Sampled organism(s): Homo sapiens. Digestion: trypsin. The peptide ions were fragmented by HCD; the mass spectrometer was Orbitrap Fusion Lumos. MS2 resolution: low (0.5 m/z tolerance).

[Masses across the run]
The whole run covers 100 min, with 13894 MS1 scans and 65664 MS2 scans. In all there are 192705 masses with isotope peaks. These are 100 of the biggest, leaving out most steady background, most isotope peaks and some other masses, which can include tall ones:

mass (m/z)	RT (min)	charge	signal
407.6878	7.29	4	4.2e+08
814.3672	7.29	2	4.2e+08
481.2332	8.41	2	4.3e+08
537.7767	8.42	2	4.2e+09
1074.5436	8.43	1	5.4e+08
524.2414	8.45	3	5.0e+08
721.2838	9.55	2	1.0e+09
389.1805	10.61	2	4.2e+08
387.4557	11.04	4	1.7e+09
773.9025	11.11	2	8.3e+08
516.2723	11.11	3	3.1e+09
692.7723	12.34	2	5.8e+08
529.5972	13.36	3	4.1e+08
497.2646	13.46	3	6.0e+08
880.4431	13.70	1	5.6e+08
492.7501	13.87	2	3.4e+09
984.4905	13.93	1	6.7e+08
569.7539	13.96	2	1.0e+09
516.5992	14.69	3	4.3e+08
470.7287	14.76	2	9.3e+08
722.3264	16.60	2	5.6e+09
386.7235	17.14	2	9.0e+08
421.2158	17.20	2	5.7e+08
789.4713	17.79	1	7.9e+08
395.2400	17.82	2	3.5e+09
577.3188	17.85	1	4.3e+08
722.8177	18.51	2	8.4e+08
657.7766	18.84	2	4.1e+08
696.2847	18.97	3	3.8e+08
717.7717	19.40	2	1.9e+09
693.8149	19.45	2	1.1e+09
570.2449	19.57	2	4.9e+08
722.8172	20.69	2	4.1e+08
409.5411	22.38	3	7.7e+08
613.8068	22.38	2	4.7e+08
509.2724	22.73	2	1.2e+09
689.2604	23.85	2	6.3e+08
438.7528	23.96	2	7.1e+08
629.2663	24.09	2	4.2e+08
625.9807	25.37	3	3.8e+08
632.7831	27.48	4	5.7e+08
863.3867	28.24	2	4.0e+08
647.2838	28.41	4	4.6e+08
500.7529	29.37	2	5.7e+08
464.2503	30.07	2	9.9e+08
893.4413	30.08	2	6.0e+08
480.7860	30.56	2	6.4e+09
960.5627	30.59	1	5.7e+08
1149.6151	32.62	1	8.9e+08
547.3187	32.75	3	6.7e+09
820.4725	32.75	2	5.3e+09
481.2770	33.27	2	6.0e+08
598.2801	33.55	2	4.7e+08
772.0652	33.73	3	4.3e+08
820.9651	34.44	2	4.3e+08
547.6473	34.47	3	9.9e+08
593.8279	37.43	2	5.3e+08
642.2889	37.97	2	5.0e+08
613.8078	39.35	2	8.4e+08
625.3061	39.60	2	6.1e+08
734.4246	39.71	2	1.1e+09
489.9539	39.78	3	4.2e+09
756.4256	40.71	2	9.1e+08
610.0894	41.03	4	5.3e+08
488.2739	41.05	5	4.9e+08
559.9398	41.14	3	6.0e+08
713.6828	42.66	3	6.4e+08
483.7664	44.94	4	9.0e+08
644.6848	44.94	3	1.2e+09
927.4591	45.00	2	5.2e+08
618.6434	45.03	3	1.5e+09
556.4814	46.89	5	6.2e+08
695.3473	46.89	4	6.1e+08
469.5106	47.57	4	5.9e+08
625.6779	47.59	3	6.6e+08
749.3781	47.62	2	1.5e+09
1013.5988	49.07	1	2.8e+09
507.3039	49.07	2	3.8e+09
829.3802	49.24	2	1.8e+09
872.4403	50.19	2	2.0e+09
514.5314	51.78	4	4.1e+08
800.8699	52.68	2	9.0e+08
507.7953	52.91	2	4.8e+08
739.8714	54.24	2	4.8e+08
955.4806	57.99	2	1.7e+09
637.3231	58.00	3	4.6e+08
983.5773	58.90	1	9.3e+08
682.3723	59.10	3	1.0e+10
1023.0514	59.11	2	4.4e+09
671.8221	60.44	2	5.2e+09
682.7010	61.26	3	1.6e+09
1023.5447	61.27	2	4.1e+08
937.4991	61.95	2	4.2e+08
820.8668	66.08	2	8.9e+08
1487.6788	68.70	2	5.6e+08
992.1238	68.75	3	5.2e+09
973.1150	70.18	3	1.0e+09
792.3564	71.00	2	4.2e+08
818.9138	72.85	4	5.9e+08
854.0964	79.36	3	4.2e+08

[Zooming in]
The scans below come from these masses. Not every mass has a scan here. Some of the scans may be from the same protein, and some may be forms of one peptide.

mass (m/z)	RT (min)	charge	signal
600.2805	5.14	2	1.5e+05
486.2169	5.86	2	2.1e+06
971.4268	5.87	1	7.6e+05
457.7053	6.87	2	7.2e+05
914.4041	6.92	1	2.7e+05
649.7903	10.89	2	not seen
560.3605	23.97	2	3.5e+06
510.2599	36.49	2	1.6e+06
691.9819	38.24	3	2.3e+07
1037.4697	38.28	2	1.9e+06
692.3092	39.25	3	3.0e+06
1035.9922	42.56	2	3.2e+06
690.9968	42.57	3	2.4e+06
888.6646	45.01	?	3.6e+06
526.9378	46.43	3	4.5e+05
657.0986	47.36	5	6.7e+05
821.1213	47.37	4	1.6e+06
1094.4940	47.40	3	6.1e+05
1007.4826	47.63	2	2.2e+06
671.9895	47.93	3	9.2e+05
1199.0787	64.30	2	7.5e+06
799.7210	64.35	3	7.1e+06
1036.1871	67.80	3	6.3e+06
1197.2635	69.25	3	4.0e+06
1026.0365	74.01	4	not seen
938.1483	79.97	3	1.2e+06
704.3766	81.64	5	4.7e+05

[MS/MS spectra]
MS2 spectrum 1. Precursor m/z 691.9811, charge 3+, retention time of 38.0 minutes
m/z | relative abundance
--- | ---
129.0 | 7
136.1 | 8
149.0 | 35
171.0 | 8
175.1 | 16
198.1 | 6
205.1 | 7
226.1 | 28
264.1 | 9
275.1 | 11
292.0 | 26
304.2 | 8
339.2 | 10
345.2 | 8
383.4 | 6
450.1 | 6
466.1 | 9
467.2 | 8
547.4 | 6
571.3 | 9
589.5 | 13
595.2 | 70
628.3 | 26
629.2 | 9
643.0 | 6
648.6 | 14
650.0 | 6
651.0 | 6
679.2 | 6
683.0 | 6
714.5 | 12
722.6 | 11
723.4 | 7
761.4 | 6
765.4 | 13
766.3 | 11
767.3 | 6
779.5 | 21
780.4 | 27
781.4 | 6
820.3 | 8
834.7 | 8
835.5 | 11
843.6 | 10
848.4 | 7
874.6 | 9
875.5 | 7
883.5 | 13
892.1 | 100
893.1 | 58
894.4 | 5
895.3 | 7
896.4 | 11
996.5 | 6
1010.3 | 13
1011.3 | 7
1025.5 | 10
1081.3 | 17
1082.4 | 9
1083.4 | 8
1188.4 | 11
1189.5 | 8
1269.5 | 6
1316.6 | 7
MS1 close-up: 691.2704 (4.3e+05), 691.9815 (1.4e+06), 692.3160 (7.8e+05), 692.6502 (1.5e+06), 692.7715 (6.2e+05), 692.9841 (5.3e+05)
Putative peptide: MC[+57.0215]PQLQQYEMHGPEGLR
Match probability: 0.99
Alternatives: none close
Fragment annotation: Imm-Y 136.1, y1 175.1, a2 264.1, b2 292.0, y3 345.2, y7++ 383.4, y5 571.3, y10++ or y15+++ 595.2, y6 628.3, y6 isotope 629.2, y16+++ 648.6, y7 765.4, y13++ 779.5, y14++ 843.6, y15++ 892.1, y8 896.4, y9 1025.5, y10 1188.4, y10 isotope 1189.5, y11 1316.6

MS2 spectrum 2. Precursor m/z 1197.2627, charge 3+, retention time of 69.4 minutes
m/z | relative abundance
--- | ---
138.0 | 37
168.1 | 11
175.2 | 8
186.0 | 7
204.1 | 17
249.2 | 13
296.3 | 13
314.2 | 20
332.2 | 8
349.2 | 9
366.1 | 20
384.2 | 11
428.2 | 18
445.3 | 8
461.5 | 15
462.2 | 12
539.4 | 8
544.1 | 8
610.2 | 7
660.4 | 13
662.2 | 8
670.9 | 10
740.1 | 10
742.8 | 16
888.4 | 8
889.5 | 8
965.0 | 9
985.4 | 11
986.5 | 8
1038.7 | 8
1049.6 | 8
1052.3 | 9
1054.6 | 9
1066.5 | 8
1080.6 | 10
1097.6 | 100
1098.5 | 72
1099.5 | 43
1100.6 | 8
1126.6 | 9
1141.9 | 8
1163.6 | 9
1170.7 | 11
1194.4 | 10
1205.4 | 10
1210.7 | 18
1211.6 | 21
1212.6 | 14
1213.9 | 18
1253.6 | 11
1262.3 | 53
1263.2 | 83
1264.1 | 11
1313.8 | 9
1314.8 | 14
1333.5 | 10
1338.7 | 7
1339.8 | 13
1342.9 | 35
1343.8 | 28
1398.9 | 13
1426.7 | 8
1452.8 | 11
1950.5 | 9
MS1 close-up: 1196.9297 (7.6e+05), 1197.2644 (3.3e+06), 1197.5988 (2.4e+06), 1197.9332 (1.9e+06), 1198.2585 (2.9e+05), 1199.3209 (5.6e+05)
Putative peptide: ETTFNSLLC[+57.0215]PSGGEVSEELSLKLPPN[+0.9840]VVEESAR
Match probability: 0.50
Alternatives: ETTFNSLLC[+57.0215]PSGGEVSEELSLKLPPNVVEESAR with an M+1 precursor (0.30); none of these (0.20)
Fragment annotation for the leading candidate: y1 175.2, y5++ 296.3, b3-H2O 314.2, b3 332.2, y4-NH3 445.3, y4 462.2, b6-H2O 662.2, y20+++ 742.8, b8-H2O 888.4, b8-NH3 or y25-H2O+++ 889.5, b9 1066.5, y10-H2O 1080.6, y21++ 1141.9, b10 1163.6, y22++ 1170.7, y11 1211.6, y11 isotope 1212.6, y24-H2O++ 1253.6, y24++ 1262.3, y12 1339.8, y25++ 1342.9, y13 1452.8

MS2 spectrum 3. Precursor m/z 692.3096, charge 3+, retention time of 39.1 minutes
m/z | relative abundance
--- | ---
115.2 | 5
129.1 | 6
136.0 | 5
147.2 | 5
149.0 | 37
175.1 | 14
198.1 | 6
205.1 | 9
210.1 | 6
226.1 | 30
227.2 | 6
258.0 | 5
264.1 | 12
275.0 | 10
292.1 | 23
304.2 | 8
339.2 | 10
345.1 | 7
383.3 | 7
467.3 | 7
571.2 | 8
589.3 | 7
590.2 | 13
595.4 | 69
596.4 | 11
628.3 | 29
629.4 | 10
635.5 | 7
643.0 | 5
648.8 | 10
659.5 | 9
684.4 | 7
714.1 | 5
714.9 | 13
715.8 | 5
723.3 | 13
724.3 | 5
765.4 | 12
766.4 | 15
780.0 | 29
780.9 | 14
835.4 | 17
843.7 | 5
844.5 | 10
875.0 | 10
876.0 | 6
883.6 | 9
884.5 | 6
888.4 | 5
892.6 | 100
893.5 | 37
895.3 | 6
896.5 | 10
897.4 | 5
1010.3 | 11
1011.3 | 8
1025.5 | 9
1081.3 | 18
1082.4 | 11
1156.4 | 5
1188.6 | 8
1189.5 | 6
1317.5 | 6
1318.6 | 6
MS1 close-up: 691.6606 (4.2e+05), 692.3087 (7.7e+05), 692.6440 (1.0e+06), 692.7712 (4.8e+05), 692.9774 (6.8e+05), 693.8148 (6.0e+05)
Against scan 1, this peptide measures about 0.99 Da heavier. Shared peaks include scan 1's y6, y7, y7++, y8, y9, y10, y15++ and y16+++.
Putative peptide: MC[+57.0215]PQLQQ[+0.9840]YEMHGPEGLR
Match probability: 0.80
Alternatives: MC[+57.0215]PQLQ[+0.9840]QYEMHGPEGLR (0.10)
Fragment annotation for the leading candidate: Imm-Y 136.0, y1 175.1, a2 264.1, b2 292.1, y3 345.1, y7++ 383.3, y5 571.2, b9++ 590.2, y6 628.3, y6 isotope 629.4, y16+++ 648.8, y11++ 659.5, y12++ 723.3, y7 765.4, y13++ 780.0, y15-H2O++ 883.6, y15++ 892.6, y8 896.5, y8 isotope 897.4, y9 1025.5, y10 1188.6, y10 isotope 1189.5, y11 1317.5, y11 isotope 1318.6

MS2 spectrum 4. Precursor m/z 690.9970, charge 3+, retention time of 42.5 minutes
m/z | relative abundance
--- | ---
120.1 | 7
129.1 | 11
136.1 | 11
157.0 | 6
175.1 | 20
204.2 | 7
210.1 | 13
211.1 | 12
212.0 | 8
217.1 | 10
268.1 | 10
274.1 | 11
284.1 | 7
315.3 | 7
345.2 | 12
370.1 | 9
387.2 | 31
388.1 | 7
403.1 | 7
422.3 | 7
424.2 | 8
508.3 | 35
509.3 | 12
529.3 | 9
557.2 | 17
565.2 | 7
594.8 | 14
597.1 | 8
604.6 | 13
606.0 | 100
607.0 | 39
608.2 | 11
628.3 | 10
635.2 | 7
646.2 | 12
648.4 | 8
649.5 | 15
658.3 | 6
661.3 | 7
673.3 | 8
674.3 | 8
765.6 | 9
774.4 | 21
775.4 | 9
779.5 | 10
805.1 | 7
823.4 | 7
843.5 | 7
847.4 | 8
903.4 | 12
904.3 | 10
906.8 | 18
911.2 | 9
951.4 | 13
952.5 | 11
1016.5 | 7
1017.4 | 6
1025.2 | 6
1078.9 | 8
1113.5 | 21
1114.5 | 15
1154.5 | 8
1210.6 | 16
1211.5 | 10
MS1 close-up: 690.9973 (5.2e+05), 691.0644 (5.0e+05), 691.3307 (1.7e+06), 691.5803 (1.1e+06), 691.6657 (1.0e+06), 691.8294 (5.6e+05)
Putative peptide: SEGSSVNLSPPLEQC[+57.0215]VPDR
Match probability: 0.99
Alternatives: none close
Fragment annotation: y1 175.1, b2 217.1, b3 274.1, y3-NH3 370.1, y3 387.2, y3 isotope 388.1, b9-H2O++ 422.3, b6-H2O 529.3, y9++ 557.2, y10++ 606.0, y5-H2O 628.3, y5 646.2, y11++ or b13++ 649.5, b7 661.3, y6 or b8 774.4, y7 903.4, y8 1016.5, y9 1113.5, y9 isotope 1114.5, y10 1210.6, y10 isotope 1211.5

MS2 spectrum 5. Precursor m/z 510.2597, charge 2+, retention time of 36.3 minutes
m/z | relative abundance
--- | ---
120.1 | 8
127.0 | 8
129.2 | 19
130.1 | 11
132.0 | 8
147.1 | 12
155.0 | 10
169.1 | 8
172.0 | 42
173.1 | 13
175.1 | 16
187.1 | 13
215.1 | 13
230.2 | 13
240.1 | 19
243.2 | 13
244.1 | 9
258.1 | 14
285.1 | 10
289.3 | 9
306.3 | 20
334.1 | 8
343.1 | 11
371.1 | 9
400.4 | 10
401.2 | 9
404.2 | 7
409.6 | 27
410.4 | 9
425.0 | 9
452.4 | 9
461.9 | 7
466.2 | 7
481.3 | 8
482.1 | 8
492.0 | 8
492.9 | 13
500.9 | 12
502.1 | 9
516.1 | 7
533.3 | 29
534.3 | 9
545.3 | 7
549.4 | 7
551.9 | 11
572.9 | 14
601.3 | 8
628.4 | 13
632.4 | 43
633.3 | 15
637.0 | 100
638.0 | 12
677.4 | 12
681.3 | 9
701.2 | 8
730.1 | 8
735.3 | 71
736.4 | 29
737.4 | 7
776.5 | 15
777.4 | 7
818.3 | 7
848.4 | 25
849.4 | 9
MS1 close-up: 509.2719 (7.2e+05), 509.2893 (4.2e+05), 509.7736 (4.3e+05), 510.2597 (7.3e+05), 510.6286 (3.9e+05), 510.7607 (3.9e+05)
Putative peptide: GNLCVNLMR
Match probability: 0.99
Alternatives: none close
Fragment annotation: b2-NH3 155.0, b2 172.0, y1 175.1, b3 285.1, y2 306.3, b4-NH3 371.1, y4 533.3, y4 isotope 534.3, b6 601.3, y5 632.4, y5 isotope 633.3, y6 735.3, y6 isotope 736.4, y7 848.4, y7 isotope 849.4

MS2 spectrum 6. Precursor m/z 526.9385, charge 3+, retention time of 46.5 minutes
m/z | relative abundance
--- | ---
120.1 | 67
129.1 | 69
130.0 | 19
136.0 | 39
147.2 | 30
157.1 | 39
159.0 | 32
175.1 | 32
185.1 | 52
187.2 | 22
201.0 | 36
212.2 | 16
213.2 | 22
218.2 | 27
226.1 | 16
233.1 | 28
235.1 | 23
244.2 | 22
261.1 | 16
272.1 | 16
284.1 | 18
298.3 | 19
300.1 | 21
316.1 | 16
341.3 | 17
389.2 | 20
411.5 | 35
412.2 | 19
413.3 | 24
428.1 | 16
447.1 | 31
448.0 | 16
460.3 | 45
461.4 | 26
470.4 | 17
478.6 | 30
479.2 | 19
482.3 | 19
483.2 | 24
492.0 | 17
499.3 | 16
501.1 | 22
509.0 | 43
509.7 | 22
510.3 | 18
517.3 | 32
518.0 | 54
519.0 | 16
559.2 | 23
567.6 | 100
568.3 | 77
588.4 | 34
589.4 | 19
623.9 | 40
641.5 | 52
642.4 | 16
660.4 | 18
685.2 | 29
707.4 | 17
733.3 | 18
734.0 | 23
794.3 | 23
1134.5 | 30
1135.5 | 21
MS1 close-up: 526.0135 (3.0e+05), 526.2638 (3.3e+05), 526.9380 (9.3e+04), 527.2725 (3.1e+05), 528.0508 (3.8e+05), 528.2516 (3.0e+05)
Putative peptide: LALFPDKSAWCEAK
Match probability: 0.99
Alternatives: none close
Fragment annotation: Imm-F 120.1, y1-H2O 129.1, y1 147.2, a2 157.1, Imm-W 159.0, b2 185.1, y2 218.2, b3 298.3, y10++ 567.6, y11++ 641.5, y6 707.4, y13++ 733.3, y7 794.3, y10 1134.5, y10 isotope 1135.5

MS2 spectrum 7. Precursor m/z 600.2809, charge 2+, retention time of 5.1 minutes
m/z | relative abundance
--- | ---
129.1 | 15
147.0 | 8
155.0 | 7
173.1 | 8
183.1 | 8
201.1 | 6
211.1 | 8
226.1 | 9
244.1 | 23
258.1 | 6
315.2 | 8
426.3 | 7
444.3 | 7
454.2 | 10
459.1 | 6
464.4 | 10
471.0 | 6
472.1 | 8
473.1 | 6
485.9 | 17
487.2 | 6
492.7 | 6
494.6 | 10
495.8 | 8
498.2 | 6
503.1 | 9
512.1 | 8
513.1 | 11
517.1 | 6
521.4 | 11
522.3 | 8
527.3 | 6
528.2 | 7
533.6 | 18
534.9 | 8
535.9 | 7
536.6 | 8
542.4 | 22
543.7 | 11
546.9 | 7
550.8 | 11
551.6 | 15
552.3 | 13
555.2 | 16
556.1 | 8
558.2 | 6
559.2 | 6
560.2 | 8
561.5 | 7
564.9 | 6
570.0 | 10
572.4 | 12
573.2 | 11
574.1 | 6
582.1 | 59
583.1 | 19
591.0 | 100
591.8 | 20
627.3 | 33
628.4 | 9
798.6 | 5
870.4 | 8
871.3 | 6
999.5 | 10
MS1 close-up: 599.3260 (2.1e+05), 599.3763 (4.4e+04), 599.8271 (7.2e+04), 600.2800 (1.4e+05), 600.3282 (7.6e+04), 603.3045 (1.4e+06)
Putative peptide: Q[+0.9840]AENEPQSAPK
Match probability: 0.99
Alternatives: none close
Fragment annotation: y1-H2O 129.1, y1 147.0, a2 173.1, b2-H2O 183.1, b2 201.1, y2-H2O 226.1, y2 244.1, y3 315.2, b4-H2O 426.3, b4 444.3, b5-H2O 555.2, precursor-H2O++ 591.0, y6 627.3, y6 isotope 628.4, y8 870.4, y9 999.5

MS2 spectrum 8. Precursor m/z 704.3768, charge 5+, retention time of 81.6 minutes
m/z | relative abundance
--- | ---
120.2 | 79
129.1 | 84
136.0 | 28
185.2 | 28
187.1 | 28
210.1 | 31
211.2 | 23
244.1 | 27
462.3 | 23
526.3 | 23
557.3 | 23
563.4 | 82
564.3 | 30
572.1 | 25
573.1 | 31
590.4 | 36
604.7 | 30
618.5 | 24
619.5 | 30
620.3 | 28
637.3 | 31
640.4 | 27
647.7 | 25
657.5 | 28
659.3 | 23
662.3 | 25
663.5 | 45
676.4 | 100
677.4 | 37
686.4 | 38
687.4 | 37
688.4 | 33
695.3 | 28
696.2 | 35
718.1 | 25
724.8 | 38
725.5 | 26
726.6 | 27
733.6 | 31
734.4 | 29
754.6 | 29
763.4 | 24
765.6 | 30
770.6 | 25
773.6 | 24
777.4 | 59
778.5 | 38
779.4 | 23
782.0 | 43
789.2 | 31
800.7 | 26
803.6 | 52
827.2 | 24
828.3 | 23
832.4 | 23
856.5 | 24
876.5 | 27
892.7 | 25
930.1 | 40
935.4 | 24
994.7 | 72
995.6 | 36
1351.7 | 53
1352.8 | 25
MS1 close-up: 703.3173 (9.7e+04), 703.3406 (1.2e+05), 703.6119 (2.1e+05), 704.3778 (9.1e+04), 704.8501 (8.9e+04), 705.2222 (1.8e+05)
Putative peptide: unknown

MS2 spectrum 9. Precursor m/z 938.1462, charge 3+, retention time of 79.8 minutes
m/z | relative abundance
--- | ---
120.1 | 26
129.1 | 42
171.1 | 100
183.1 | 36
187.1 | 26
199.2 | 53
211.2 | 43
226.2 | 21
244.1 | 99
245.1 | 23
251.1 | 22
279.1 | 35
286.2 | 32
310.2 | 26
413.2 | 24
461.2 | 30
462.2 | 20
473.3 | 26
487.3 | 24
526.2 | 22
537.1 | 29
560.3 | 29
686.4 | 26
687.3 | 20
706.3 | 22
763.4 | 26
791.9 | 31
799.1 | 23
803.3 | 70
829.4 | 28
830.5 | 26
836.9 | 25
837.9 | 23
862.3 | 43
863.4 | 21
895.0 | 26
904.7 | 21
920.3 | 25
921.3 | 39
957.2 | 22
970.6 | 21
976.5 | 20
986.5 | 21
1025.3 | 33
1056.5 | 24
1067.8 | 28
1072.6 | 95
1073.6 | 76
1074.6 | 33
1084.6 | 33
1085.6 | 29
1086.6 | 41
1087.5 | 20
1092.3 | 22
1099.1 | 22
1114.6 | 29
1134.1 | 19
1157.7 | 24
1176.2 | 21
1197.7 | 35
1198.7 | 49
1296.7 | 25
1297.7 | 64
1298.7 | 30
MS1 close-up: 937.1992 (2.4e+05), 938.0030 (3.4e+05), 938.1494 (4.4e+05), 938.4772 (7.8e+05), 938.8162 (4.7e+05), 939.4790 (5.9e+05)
Putative peptide: VVSMDEN[+0.9840]FHPLNELIPLVYIQDPK with an M+1 precursor
Match probability: 0.35
Alternatives: VVSMDENFHPLN[+0.9840]ELIPLVYIQDPK with an M+1 precursor (0.30); VVSMDEN[+0.9840]FHPLN[+0.9840]ELIPLVYIQDPK (0.15); none of these (0.20)
Fragment annotation for the leading candidate: Imm-F 120.1, y1-H2O 129.1, a2 171.1, b2 199.2, y2-H2O 226.2, y2 244.1, b3 286.2, y4 487.3, y6 763.4, y20+++ 799.1, b18++ 1025.3, y9 1072.6, y9 isotope 1073.6

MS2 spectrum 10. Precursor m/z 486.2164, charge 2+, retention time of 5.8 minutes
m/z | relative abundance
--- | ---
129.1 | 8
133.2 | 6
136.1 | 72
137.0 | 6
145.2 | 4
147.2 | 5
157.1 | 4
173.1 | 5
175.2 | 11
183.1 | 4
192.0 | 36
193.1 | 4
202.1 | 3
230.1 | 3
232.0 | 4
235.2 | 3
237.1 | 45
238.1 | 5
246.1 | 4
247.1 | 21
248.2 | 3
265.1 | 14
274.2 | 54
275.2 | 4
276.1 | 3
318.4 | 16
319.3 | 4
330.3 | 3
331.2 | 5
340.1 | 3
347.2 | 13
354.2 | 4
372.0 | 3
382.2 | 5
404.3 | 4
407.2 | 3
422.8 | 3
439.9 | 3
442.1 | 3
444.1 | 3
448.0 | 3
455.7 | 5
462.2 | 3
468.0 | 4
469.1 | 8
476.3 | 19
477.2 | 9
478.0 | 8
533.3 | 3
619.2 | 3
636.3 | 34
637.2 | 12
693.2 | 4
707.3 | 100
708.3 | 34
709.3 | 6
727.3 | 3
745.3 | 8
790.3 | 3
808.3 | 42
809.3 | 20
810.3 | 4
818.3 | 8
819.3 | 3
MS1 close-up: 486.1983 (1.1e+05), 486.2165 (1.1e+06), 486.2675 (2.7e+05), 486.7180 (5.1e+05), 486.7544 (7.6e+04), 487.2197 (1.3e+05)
Putative peptide: YTAC[+57.0215]ETAR
Match probability: 0.99
Alternatives: none close
Fragment annotation: y1-H2O 157.1, y1 175.2, a2 237.1, y2 246.1, b2-H2O 247.1, b2 265.1, y3 347.2, y4 476.3, y5-NH3 619.2, y5 636.3, y5 isotope 637.2, y6 707.3, y6 isotope 708.3, y7-H2O 790.3, y7 808.3, y7 isotope 809.3

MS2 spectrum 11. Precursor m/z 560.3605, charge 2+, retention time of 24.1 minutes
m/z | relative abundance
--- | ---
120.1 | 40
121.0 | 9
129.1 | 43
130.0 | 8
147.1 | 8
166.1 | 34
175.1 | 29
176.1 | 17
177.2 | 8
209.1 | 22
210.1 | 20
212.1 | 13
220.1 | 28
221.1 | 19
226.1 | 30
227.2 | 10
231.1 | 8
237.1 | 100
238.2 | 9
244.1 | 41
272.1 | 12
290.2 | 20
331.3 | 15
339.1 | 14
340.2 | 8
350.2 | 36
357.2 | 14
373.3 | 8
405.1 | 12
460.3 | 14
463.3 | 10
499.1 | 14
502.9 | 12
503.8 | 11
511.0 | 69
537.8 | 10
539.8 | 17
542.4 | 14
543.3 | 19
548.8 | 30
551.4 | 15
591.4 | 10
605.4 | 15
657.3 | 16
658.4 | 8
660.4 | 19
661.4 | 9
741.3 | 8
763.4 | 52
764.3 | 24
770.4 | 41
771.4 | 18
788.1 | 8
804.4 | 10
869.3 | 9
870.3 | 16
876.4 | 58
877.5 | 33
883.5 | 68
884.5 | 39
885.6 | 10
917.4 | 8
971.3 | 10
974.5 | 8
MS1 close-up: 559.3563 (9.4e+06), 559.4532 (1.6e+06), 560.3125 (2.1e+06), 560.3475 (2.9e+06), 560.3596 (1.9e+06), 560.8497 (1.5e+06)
Putative peptide: IKDPPVLIPK
Match probability: 0.80
Alternatives: none of these (0.20)
Fragment annotation: y1-H2O 129.1, y1 147.1, y2-H2O 226.1, y2 244.1, b3-H2O or y3-H2O 339.1, y3 or b3 357.2, y7 763.4, y7 isotope 764.3, b8 876.4, b8 isotope 877.5

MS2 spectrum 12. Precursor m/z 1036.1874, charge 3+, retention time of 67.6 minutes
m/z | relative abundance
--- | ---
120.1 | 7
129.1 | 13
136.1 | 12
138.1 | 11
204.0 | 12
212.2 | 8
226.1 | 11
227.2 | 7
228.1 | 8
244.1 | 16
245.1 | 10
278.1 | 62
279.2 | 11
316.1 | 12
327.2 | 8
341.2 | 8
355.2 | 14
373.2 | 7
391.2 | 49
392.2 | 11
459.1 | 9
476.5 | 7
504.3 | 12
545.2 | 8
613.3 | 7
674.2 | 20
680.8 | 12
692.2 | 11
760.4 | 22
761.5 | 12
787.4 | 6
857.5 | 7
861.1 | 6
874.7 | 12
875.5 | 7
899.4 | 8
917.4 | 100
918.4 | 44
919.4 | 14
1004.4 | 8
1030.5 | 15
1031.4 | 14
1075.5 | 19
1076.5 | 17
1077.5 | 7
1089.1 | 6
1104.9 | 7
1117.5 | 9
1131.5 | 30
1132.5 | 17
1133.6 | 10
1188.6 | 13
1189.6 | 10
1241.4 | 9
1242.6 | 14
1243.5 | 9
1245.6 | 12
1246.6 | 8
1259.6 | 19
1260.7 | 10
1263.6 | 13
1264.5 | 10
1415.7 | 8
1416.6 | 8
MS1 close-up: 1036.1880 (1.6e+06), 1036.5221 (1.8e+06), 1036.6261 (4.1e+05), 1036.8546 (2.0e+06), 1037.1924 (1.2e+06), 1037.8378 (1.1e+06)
Putative peptide: YNILPEKEEFPFALGVQTLPQTCDEPK
Match probability: 0.99
Alternatives: none close
Fragment annotation: Imm-F 120.1, y1-H2O 129.1, Imm-Y 136.1, y2-H2O 226.1, y2 244.1, b2 278.1, y3-H2O 355.2, b3 391.2, b3 isotope 392.2, b4 504.3, y6-H2O 674.2, b11++ 680.8, y6 692.2, y8-H2O 899.4, y8 917.4, y8 isotope 918.4, y9 1030.5, y10 1131.5, y10 isotope 1132.5, y11-NH3 1242.6, y11-NH3 isotope 1243.5, b10-H2O 1245.6, y11 1259.6, y11 isotope 1260.7, b10 1263.6, b10 isotope 1264.5, y13 1415.7, y13 isotope 1416.6

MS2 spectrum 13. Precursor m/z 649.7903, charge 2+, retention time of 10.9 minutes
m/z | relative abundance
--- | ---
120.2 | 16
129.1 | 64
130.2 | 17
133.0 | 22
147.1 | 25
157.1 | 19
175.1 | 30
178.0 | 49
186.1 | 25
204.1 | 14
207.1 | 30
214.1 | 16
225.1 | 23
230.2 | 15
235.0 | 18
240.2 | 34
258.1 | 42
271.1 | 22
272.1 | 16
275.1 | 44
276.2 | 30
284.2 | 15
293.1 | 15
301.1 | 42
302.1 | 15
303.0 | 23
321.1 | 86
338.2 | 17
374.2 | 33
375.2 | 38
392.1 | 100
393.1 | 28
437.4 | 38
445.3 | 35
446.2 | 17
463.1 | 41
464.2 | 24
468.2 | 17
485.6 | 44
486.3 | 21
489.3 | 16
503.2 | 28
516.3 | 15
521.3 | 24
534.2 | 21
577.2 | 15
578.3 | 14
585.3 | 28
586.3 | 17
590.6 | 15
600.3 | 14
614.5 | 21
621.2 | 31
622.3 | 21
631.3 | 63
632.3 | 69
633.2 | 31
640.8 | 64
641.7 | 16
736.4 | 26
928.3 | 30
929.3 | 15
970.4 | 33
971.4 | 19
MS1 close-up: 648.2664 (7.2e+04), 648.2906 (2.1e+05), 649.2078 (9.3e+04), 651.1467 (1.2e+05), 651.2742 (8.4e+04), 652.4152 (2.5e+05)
Putative peptide: EQAPHCICANGR
Match probability: 0.99
Alternatives: none close
Fragment annotation: y1-H2O 157.1, y1 175.1, y2-H2O 214.1, a2 230.2, b2-H2O 240.2, b2 258.1, a3 301.1, y8++ 437.4, y9++ 485.6, y5-NH3 503.2, y10++ 521.3, y11++ 585.3, y6 633.2, precursor-H2O++ 640.8, y7 736.4, y9 970.4, y9 isotope 971.4

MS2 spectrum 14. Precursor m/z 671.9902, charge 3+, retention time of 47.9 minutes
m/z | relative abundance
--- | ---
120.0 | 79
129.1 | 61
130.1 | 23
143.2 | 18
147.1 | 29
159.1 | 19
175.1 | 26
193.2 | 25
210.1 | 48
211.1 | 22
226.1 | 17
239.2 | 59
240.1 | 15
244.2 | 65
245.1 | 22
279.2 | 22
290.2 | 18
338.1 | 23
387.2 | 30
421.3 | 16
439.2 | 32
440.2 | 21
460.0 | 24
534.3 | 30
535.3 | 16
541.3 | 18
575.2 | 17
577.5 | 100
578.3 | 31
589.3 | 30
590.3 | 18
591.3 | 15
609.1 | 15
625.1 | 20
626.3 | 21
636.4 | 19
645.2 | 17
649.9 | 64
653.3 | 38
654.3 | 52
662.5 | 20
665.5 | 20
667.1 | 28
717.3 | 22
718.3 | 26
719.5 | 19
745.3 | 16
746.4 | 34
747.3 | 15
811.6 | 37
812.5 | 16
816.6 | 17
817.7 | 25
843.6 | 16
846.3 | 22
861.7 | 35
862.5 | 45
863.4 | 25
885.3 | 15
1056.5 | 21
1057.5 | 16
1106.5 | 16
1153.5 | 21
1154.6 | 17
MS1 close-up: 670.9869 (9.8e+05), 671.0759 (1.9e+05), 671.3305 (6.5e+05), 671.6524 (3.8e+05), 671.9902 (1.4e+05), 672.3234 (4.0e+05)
Against scan 4, this peptide measures about 57.02 Da lighter. The peaks in common include scan 4's y1 and y3. Shifted by that mass, divided by the ion's charge: that scan's y5 to 589.3, y7 to 846.3, y9 to 1056.5, y10 to 1153.5, y10++ to 577.5.
Putative peptide: SEGSSVNLSPPLEQCVPDR
Match probability: 0.90
Alternatives: none close
Fragment annotation: y1 175.1, y2 290.2, y3 387.2, y10++ 577.5, y5 589.3, y6 717.3, y7 846.3, y9 1056.5, y9 isotope 1057.5, y10 1153.5, y10 isotope 1154.6

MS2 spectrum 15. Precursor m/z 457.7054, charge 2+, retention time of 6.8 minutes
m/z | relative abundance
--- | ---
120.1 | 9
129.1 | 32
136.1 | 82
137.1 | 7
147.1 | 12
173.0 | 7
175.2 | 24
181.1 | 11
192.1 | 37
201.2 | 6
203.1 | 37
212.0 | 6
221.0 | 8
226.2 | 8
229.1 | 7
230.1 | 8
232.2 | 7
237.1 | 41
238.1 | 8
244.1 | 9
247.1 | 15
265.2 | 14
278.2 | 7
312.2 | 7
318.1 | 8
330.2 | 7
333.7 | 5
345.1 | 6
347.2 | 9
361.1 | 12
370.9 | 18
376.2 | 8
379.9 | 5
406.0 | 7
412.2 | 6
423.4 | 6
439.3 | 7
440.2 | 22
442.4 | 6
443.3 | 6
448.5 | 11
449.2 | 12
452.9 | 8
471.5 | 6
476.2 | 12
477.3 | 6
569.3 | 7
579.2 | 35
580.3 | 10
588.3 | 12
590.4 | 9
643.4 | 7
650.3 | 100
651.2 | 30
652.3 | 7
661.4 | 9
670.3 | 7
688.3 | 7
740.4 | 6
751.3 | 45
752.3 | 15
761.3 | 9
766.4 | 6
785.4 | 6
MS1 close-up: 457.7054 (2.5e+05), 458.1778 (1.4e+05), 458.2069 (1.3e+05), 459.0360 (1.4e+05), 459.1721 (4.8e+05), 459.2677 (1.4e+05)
Compared with scan 10, this peptide measures about 57.02 Da lighter. Recurring here: that scan's b2, y1, y3 and y4. Shifted by that mass: that scan's y5 to 579.2, y6 to 650.3, y7 to 751.3.
Putative peptide: YTACETAR
Match probability: 0.99
Alternatives: none close
Fragment annotation: y1 175.2, y2-NH3 229.1, a2 237.1, b2-H2O 247.1, b2 265.2, b3-H2O 318.1, y3-NH3 330.2, y3 347.2, y7++ 376.2, b4 439.3, y4 476.2, y5 579.2, y5 isotope 580.3, y6 650.3, b7 740.4, y7 751.3, y7 isotope 752.3

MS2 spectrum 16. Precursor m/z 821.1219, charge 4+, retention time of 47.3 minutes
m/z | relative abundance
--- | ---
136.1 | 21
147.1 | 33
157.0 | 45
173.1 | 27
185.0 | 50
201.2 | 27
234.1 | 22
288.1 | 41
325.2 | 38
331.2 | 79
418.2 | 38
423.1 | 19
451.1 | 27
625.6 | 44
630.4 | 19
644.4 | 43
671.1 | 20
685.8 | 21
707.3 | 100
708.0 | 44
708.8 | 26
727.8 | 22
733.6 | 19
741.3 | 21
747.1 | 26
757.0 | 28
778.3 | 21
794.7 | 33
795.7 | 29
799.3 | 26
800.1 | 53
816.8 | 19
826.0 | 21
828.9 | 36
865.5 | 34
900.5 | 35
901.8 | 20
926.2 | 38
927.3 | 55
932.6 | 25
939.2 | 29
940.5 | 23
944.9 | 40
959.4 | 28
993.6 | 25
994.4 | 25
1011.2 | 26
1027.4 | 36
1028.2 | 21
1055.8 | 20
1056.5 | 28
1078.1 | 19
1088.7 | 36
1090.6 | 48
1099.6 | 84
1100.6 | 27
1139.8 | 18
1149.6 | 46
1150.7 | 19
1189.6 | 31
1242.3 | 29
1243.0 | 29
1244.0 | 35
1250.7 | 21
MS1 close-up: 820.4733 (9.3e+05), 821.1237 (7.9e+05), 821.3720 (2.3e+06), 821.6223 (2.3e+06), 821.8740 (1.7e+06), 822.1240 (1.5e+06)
Putative peptide: SPCYGYQWVSEEHEEAHHTAYLVFSPSK
Match probability: 0.99
Alternatives: none close
Fragment annotation: Imm-Y 136.1, y1 147.1, a2 157.0, b2 185.0, y2 234.1, b3 288.1, y3 331.2, y4 418.2, a4 423.1, b4 451.1, y11++ 625.6, y19+++ 733.6, b7 799.3, precursor-H2O++++ 816.8, y16++ 927.3, y8 940.5, y9-H2O 993.6, y9-NH3 994.4, y18++ 1055.8, y19++ 1099.6, y21++ 1242.3, b21-H2O++ 1244.0

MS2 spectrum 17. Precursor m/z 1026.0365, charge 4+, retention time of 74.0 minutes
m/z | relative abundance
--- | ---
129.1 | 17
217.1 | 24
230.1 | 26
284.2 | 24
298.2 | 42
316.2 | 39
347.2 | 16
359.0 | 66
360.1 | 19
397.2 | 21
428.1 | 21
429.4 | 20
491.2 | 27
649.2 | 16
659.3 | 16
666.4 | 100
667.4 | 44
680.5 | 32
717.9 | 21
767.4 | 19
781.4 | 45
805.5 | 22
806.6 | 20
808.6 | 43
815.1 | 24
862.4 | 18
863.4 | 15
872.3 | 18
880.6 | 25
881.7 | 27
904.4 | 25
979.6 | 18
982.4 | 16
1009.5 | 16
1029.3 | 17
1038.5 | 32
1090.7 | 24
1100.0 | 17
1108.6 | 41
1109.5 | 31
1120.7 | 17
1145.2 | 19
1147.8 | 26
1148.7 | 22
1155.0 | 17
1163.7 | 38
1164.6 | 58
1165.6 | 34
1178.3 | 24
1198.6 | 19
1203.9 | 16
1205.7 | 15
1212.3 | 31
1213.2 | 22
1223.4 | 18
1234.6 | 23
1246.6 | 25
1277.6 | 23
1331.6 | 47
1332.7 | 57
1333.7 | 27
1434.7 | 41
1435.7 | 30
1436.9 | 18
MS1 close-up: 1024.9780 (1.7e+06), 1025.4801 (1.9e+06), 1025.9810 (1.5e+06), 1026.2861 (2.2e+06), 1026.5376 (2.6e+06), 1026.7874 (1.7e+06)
Putative peptide: DTVIKPLLVEPEGLEKETTFNSLLCPSGGEVSEELSLK
Match probability: 0.99
Alternatives: none close
Fragment annotation: y1-H2O 129.1, b2 217.1, b3-H2O 298.2, b3 316.2, y3 347.2, b4 429.4, y13++ 666.4, y14++ 717.9, b7 767.4, y7 805.5, b8 880.6, b16++ 881.7, y8 904.4, b9 979.6, y10 or b10-H2O 1090.7, b31+++ 1100.0, b10 1108.6, b10 isotope 1109.5, b20++ 1120.7, y11 1147.8, y11 isotope 1148.7, b11 1205.7, b22-H2O++ 1212.3, y12 1234.6, b23++ 1277.6, y13 1331.6, y14 1434.7, y14 isotope 1435.7

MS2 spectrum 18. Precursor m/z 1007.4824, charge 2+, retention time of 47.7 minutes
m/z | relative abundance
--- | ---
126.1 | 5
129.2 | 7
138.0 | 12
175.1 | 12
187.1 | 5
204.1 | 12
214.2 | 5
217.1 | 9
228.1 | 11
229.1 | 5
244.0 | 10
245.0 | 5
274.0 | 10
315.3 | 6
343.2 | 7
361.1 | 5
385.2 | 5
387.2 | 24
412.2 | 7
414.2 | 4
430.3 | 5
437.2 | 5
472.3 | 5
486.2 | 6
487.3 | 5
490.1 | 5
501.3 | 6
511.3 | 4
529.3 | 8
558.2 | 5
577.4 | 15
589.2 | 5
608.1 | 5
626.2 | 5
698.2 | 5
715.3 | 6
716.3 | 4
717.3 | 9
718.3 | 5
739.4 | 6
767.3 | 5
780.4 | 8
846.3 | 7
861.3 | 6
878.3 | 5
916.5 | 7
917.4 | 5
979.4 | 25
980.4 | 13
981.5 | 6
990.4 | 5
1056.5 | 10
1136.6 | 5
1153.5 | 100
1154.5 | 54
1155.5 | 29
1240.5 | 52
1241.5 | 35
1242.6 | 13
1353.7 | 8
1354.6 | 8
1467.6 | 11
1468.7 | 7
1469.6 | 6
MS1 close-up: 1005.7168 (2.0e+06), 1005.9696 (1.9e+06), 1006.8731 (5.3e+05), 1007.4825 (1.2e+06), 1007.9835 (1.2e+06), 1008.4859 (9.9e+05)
Same neutral mass as scan 14, at another charge and at about the same time. The peaks in common include scan 14's y1, y3, y5, y6, y7, y9, y10 and y10++.
Putative peptide: SEGSSVNLSPPLEQCVPDR
Match probability: 0.99
Alternatives: none close
Fragment annotation: y1 175.1, b2 217.1, b3 274.0, b4-H2O 343.2, b4 361.1, y3 387.2, b5-H2O 430.3, y4 486.2, b6-H2O or y9++ 529.3, y10++ 577.4, y5 589.2, y6 717.3, y6 isotope 718.3, y7 846.3, b9 861.3, y9 1056.5, y10 1153.5, y10 isotope 1154.5, y11 1240.5, y11 isotope 1241.5, y12 1353.7, y12 isotope 1354.6, y13 1467.6, y13 isotope 1468.7

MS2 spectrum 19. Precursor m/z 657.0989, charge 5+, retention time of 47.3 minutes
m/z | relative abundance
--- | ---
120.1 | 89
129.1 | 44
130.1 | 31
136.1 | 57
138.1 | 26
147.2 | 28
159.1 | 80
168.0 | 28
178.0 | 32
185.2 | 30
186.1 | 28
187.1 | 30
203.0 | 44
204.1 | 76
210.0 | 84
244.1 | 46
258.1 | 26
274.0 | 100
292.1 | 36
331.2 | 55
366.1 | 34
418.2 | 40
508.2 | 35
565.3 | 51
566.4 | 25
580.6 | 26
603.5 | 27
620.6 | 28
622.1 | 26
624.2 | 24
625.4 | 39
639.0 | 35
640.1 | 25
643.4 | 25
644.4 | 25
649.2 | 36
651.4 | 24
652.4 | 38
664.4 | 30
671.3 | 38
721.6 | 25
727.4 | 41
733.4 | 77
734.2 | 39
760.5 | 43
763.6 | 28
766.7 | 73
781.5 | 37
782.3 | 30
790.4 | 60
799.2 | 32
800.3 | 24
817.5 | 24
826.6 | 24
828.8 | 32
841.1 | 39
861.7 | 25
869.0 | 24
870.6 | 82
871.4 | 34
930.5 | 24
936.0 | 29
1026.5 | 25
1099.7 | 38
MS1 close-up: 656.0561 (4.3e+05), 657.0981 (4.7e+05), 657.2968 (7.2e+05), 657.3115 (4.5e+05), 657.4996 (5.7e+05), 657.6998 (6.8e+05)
Same neutral mass as scan 16, in a different charge state and at about the same time. Shared peaks include that scan's b2, b7, y1, y3, y4, y19++ and y19+++.
Putative peptide: SPCYGYQWVSEEHEEAHHTAYLVFSPSK
Match probability: 0.90
Alternatives: none close
Fragment annotation: Imm-F 120.1, y1-H2O 129.1, Imm-Y 136.1, y1 147.2, Imm-W 159.1, b2 185.2, y3 331.2, y4 418.2, b5 508.2, y5 565.3, y5 isotope 566.4, y6 664.4, b6 671.3, y19+++ 733.4, y20+++ 766.7, b7 799.2, y21+++ 828.8, y19++ 1099.7

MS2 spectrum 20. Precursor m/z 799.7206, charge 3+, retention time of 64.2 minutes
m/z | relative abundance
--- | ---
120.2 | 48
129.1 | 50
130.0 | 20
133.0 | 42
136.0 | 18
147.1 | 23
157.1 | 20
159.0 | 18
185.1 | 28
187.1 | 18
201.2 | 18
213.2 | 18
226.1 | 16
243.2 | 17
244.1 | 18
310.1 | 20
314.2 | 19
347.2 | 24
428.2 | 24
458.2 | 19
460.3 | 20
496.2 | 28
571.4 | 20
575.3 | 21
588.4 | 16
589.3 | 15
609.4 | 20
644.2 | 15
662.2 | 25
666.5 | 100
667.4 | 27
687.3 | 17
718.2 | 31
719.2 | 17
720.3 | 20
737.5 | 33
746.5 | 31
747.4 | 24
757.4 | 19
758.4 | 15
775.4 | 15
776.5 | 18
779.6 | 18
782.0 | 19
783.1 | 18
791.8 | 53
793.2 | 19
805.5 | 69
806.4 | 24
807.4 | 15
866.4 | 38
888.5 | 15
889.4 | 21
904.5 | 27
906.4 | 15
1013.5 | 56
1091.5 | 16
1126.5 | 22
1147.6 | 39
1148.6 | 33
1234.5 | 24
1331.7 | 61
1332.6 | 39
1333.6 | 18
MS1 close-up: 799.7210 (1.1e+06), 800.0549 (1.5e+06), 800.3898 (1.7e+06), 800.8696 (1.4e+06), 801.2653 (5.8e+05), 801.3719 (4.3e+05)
Compared with scan 17, the neutral mass is about 1703.98 Da lighter. Shared peaks include that scan's y3, y7, y8, y11, y12, y13 and y13++.
Putative peptide: ETTFNSLLC[+57.0215]PSGGEVSEELSLK
Match probability: 0.99
Alternatives: none close
Fragment annotation: Imm-F 120.2, y1-H2O 129.1, y1 147.1, b2-H2O 213.2, y2-NH3 243.2, b3-H2O 314.2, y3 347.2, y4 460.3, y5-H2O 571.4, b5-H2O 575.3, y5 589.3, b6-H2O 662.2, y13++ 666.5, y14-H2O++ 737.5, y14++ 746.5, b7-H2O 775.4, y7 805.5, y7 isotope 806.4, b8-H2O 888.5, b8-NH3 889.4, y8 904.5, b8 906.4, y11 1147.6, y11 isotope 1148.6, y12 1234.5, y13 1331.7, y13 isotope 1332.6

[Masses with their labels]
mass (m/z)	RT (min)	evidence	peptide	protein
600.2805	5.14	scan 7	Q[+0.9840]AENEPQSAPK	SCG2
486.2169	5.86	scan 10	YTAC[+57.0215]ETAR	F2
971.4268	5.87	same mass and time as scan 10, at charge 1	YTAC[+57.0215]ETAR	F2
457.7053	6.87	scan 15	YTACETAR	F2
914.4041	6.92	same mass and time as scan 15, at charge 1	YTACETAR	F2
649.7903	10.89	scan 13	EQAPHCICANGR	A2M
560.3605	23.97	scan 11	IKDPPVLIPK (uncertain)	MEGF10, if the peptide is right
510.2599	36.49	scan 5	GNLCVNLMR	C1QB
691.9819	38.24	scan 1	MC[+57.0215]PQLQQYEMHGPEGLR	A2M
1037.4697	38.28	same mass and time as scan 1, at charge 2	MC[+57.0215]PQLQQYEMHGPEGLR	A2M
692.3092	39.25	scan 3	MC[+57.0215]PQLQQ[+0.9840]YEMHGPEGLR (site uncertain)	A2M
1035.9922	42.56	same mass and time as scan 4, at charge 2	SEGSSVNLSPPLEQC[+57.0215]VPDR	F2
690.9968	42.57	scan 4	SEGSSVNLSPPLEQC[+57.0215]VPDR	F2
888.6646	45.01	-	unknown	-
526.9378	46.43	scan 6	LALFPDKSAWCEAK	NBL1
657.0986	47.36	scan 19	SPCYGYQWVSEEHEEAHHTAYLVFSPSK	A2M
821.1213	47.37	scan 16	SPCYGYQWVSEEHEEAHHTAYLVFSPSK	A2M
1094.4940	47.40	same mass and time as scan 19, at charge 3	SPCYGYQWVSEEHEEAHHTAYLVFSPSK	A2M
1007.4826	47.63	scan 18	SEGSSVNLSPPLEQCVPDR	F2
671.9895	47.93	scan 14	SEGSSVNLSPPLEQCVPDR	F2
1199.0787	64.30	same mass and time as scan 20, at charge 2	ETTFNSLLC[+57.0215]PSGGEVSEELSLK	A2M
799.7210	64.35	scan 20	ETTFNSLLC[+57.0215]PSGGEVSEELSLK	A2M
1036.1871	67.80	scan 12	YNILPEKEEFPFALGVQTLPQTCDEPK	A2M
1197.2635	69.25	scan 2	ETTFNSLLC[+57.0215]PSGGEVSEELSLKLPPN[+0.9840]VVEESAR (only a guess)	A2M, if the peptide is right
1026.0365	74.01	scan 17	DTVIKPLLVEPEGLEKETTFNSLLCPSGGEVSEELSLK	A2M
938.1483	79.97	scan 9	VVSMDEN[+0.9840]FHPLNELIPLVYIQDPK with an M+1 precursor (uncertain)	A2M
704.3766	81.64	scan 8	unknown	-

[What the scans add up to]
- Scans 1, 3, 9, 12, 13, 16, 17, 19 and 20: 7 peptides of Alpha-2-macroglobulin (A2M, P01023). These scans cover residues 148-171, 429-456, 688-704, 842-853, 897-934 and 1330-1356 of its 1474 residues. Scan 2 may belong here too.
- Scans 4, 10, 14, 15 and 18: 2 peptides of Prothrombin (F2, P00734). These scans cover residues 87-94 and 199-217 of its 622 residues.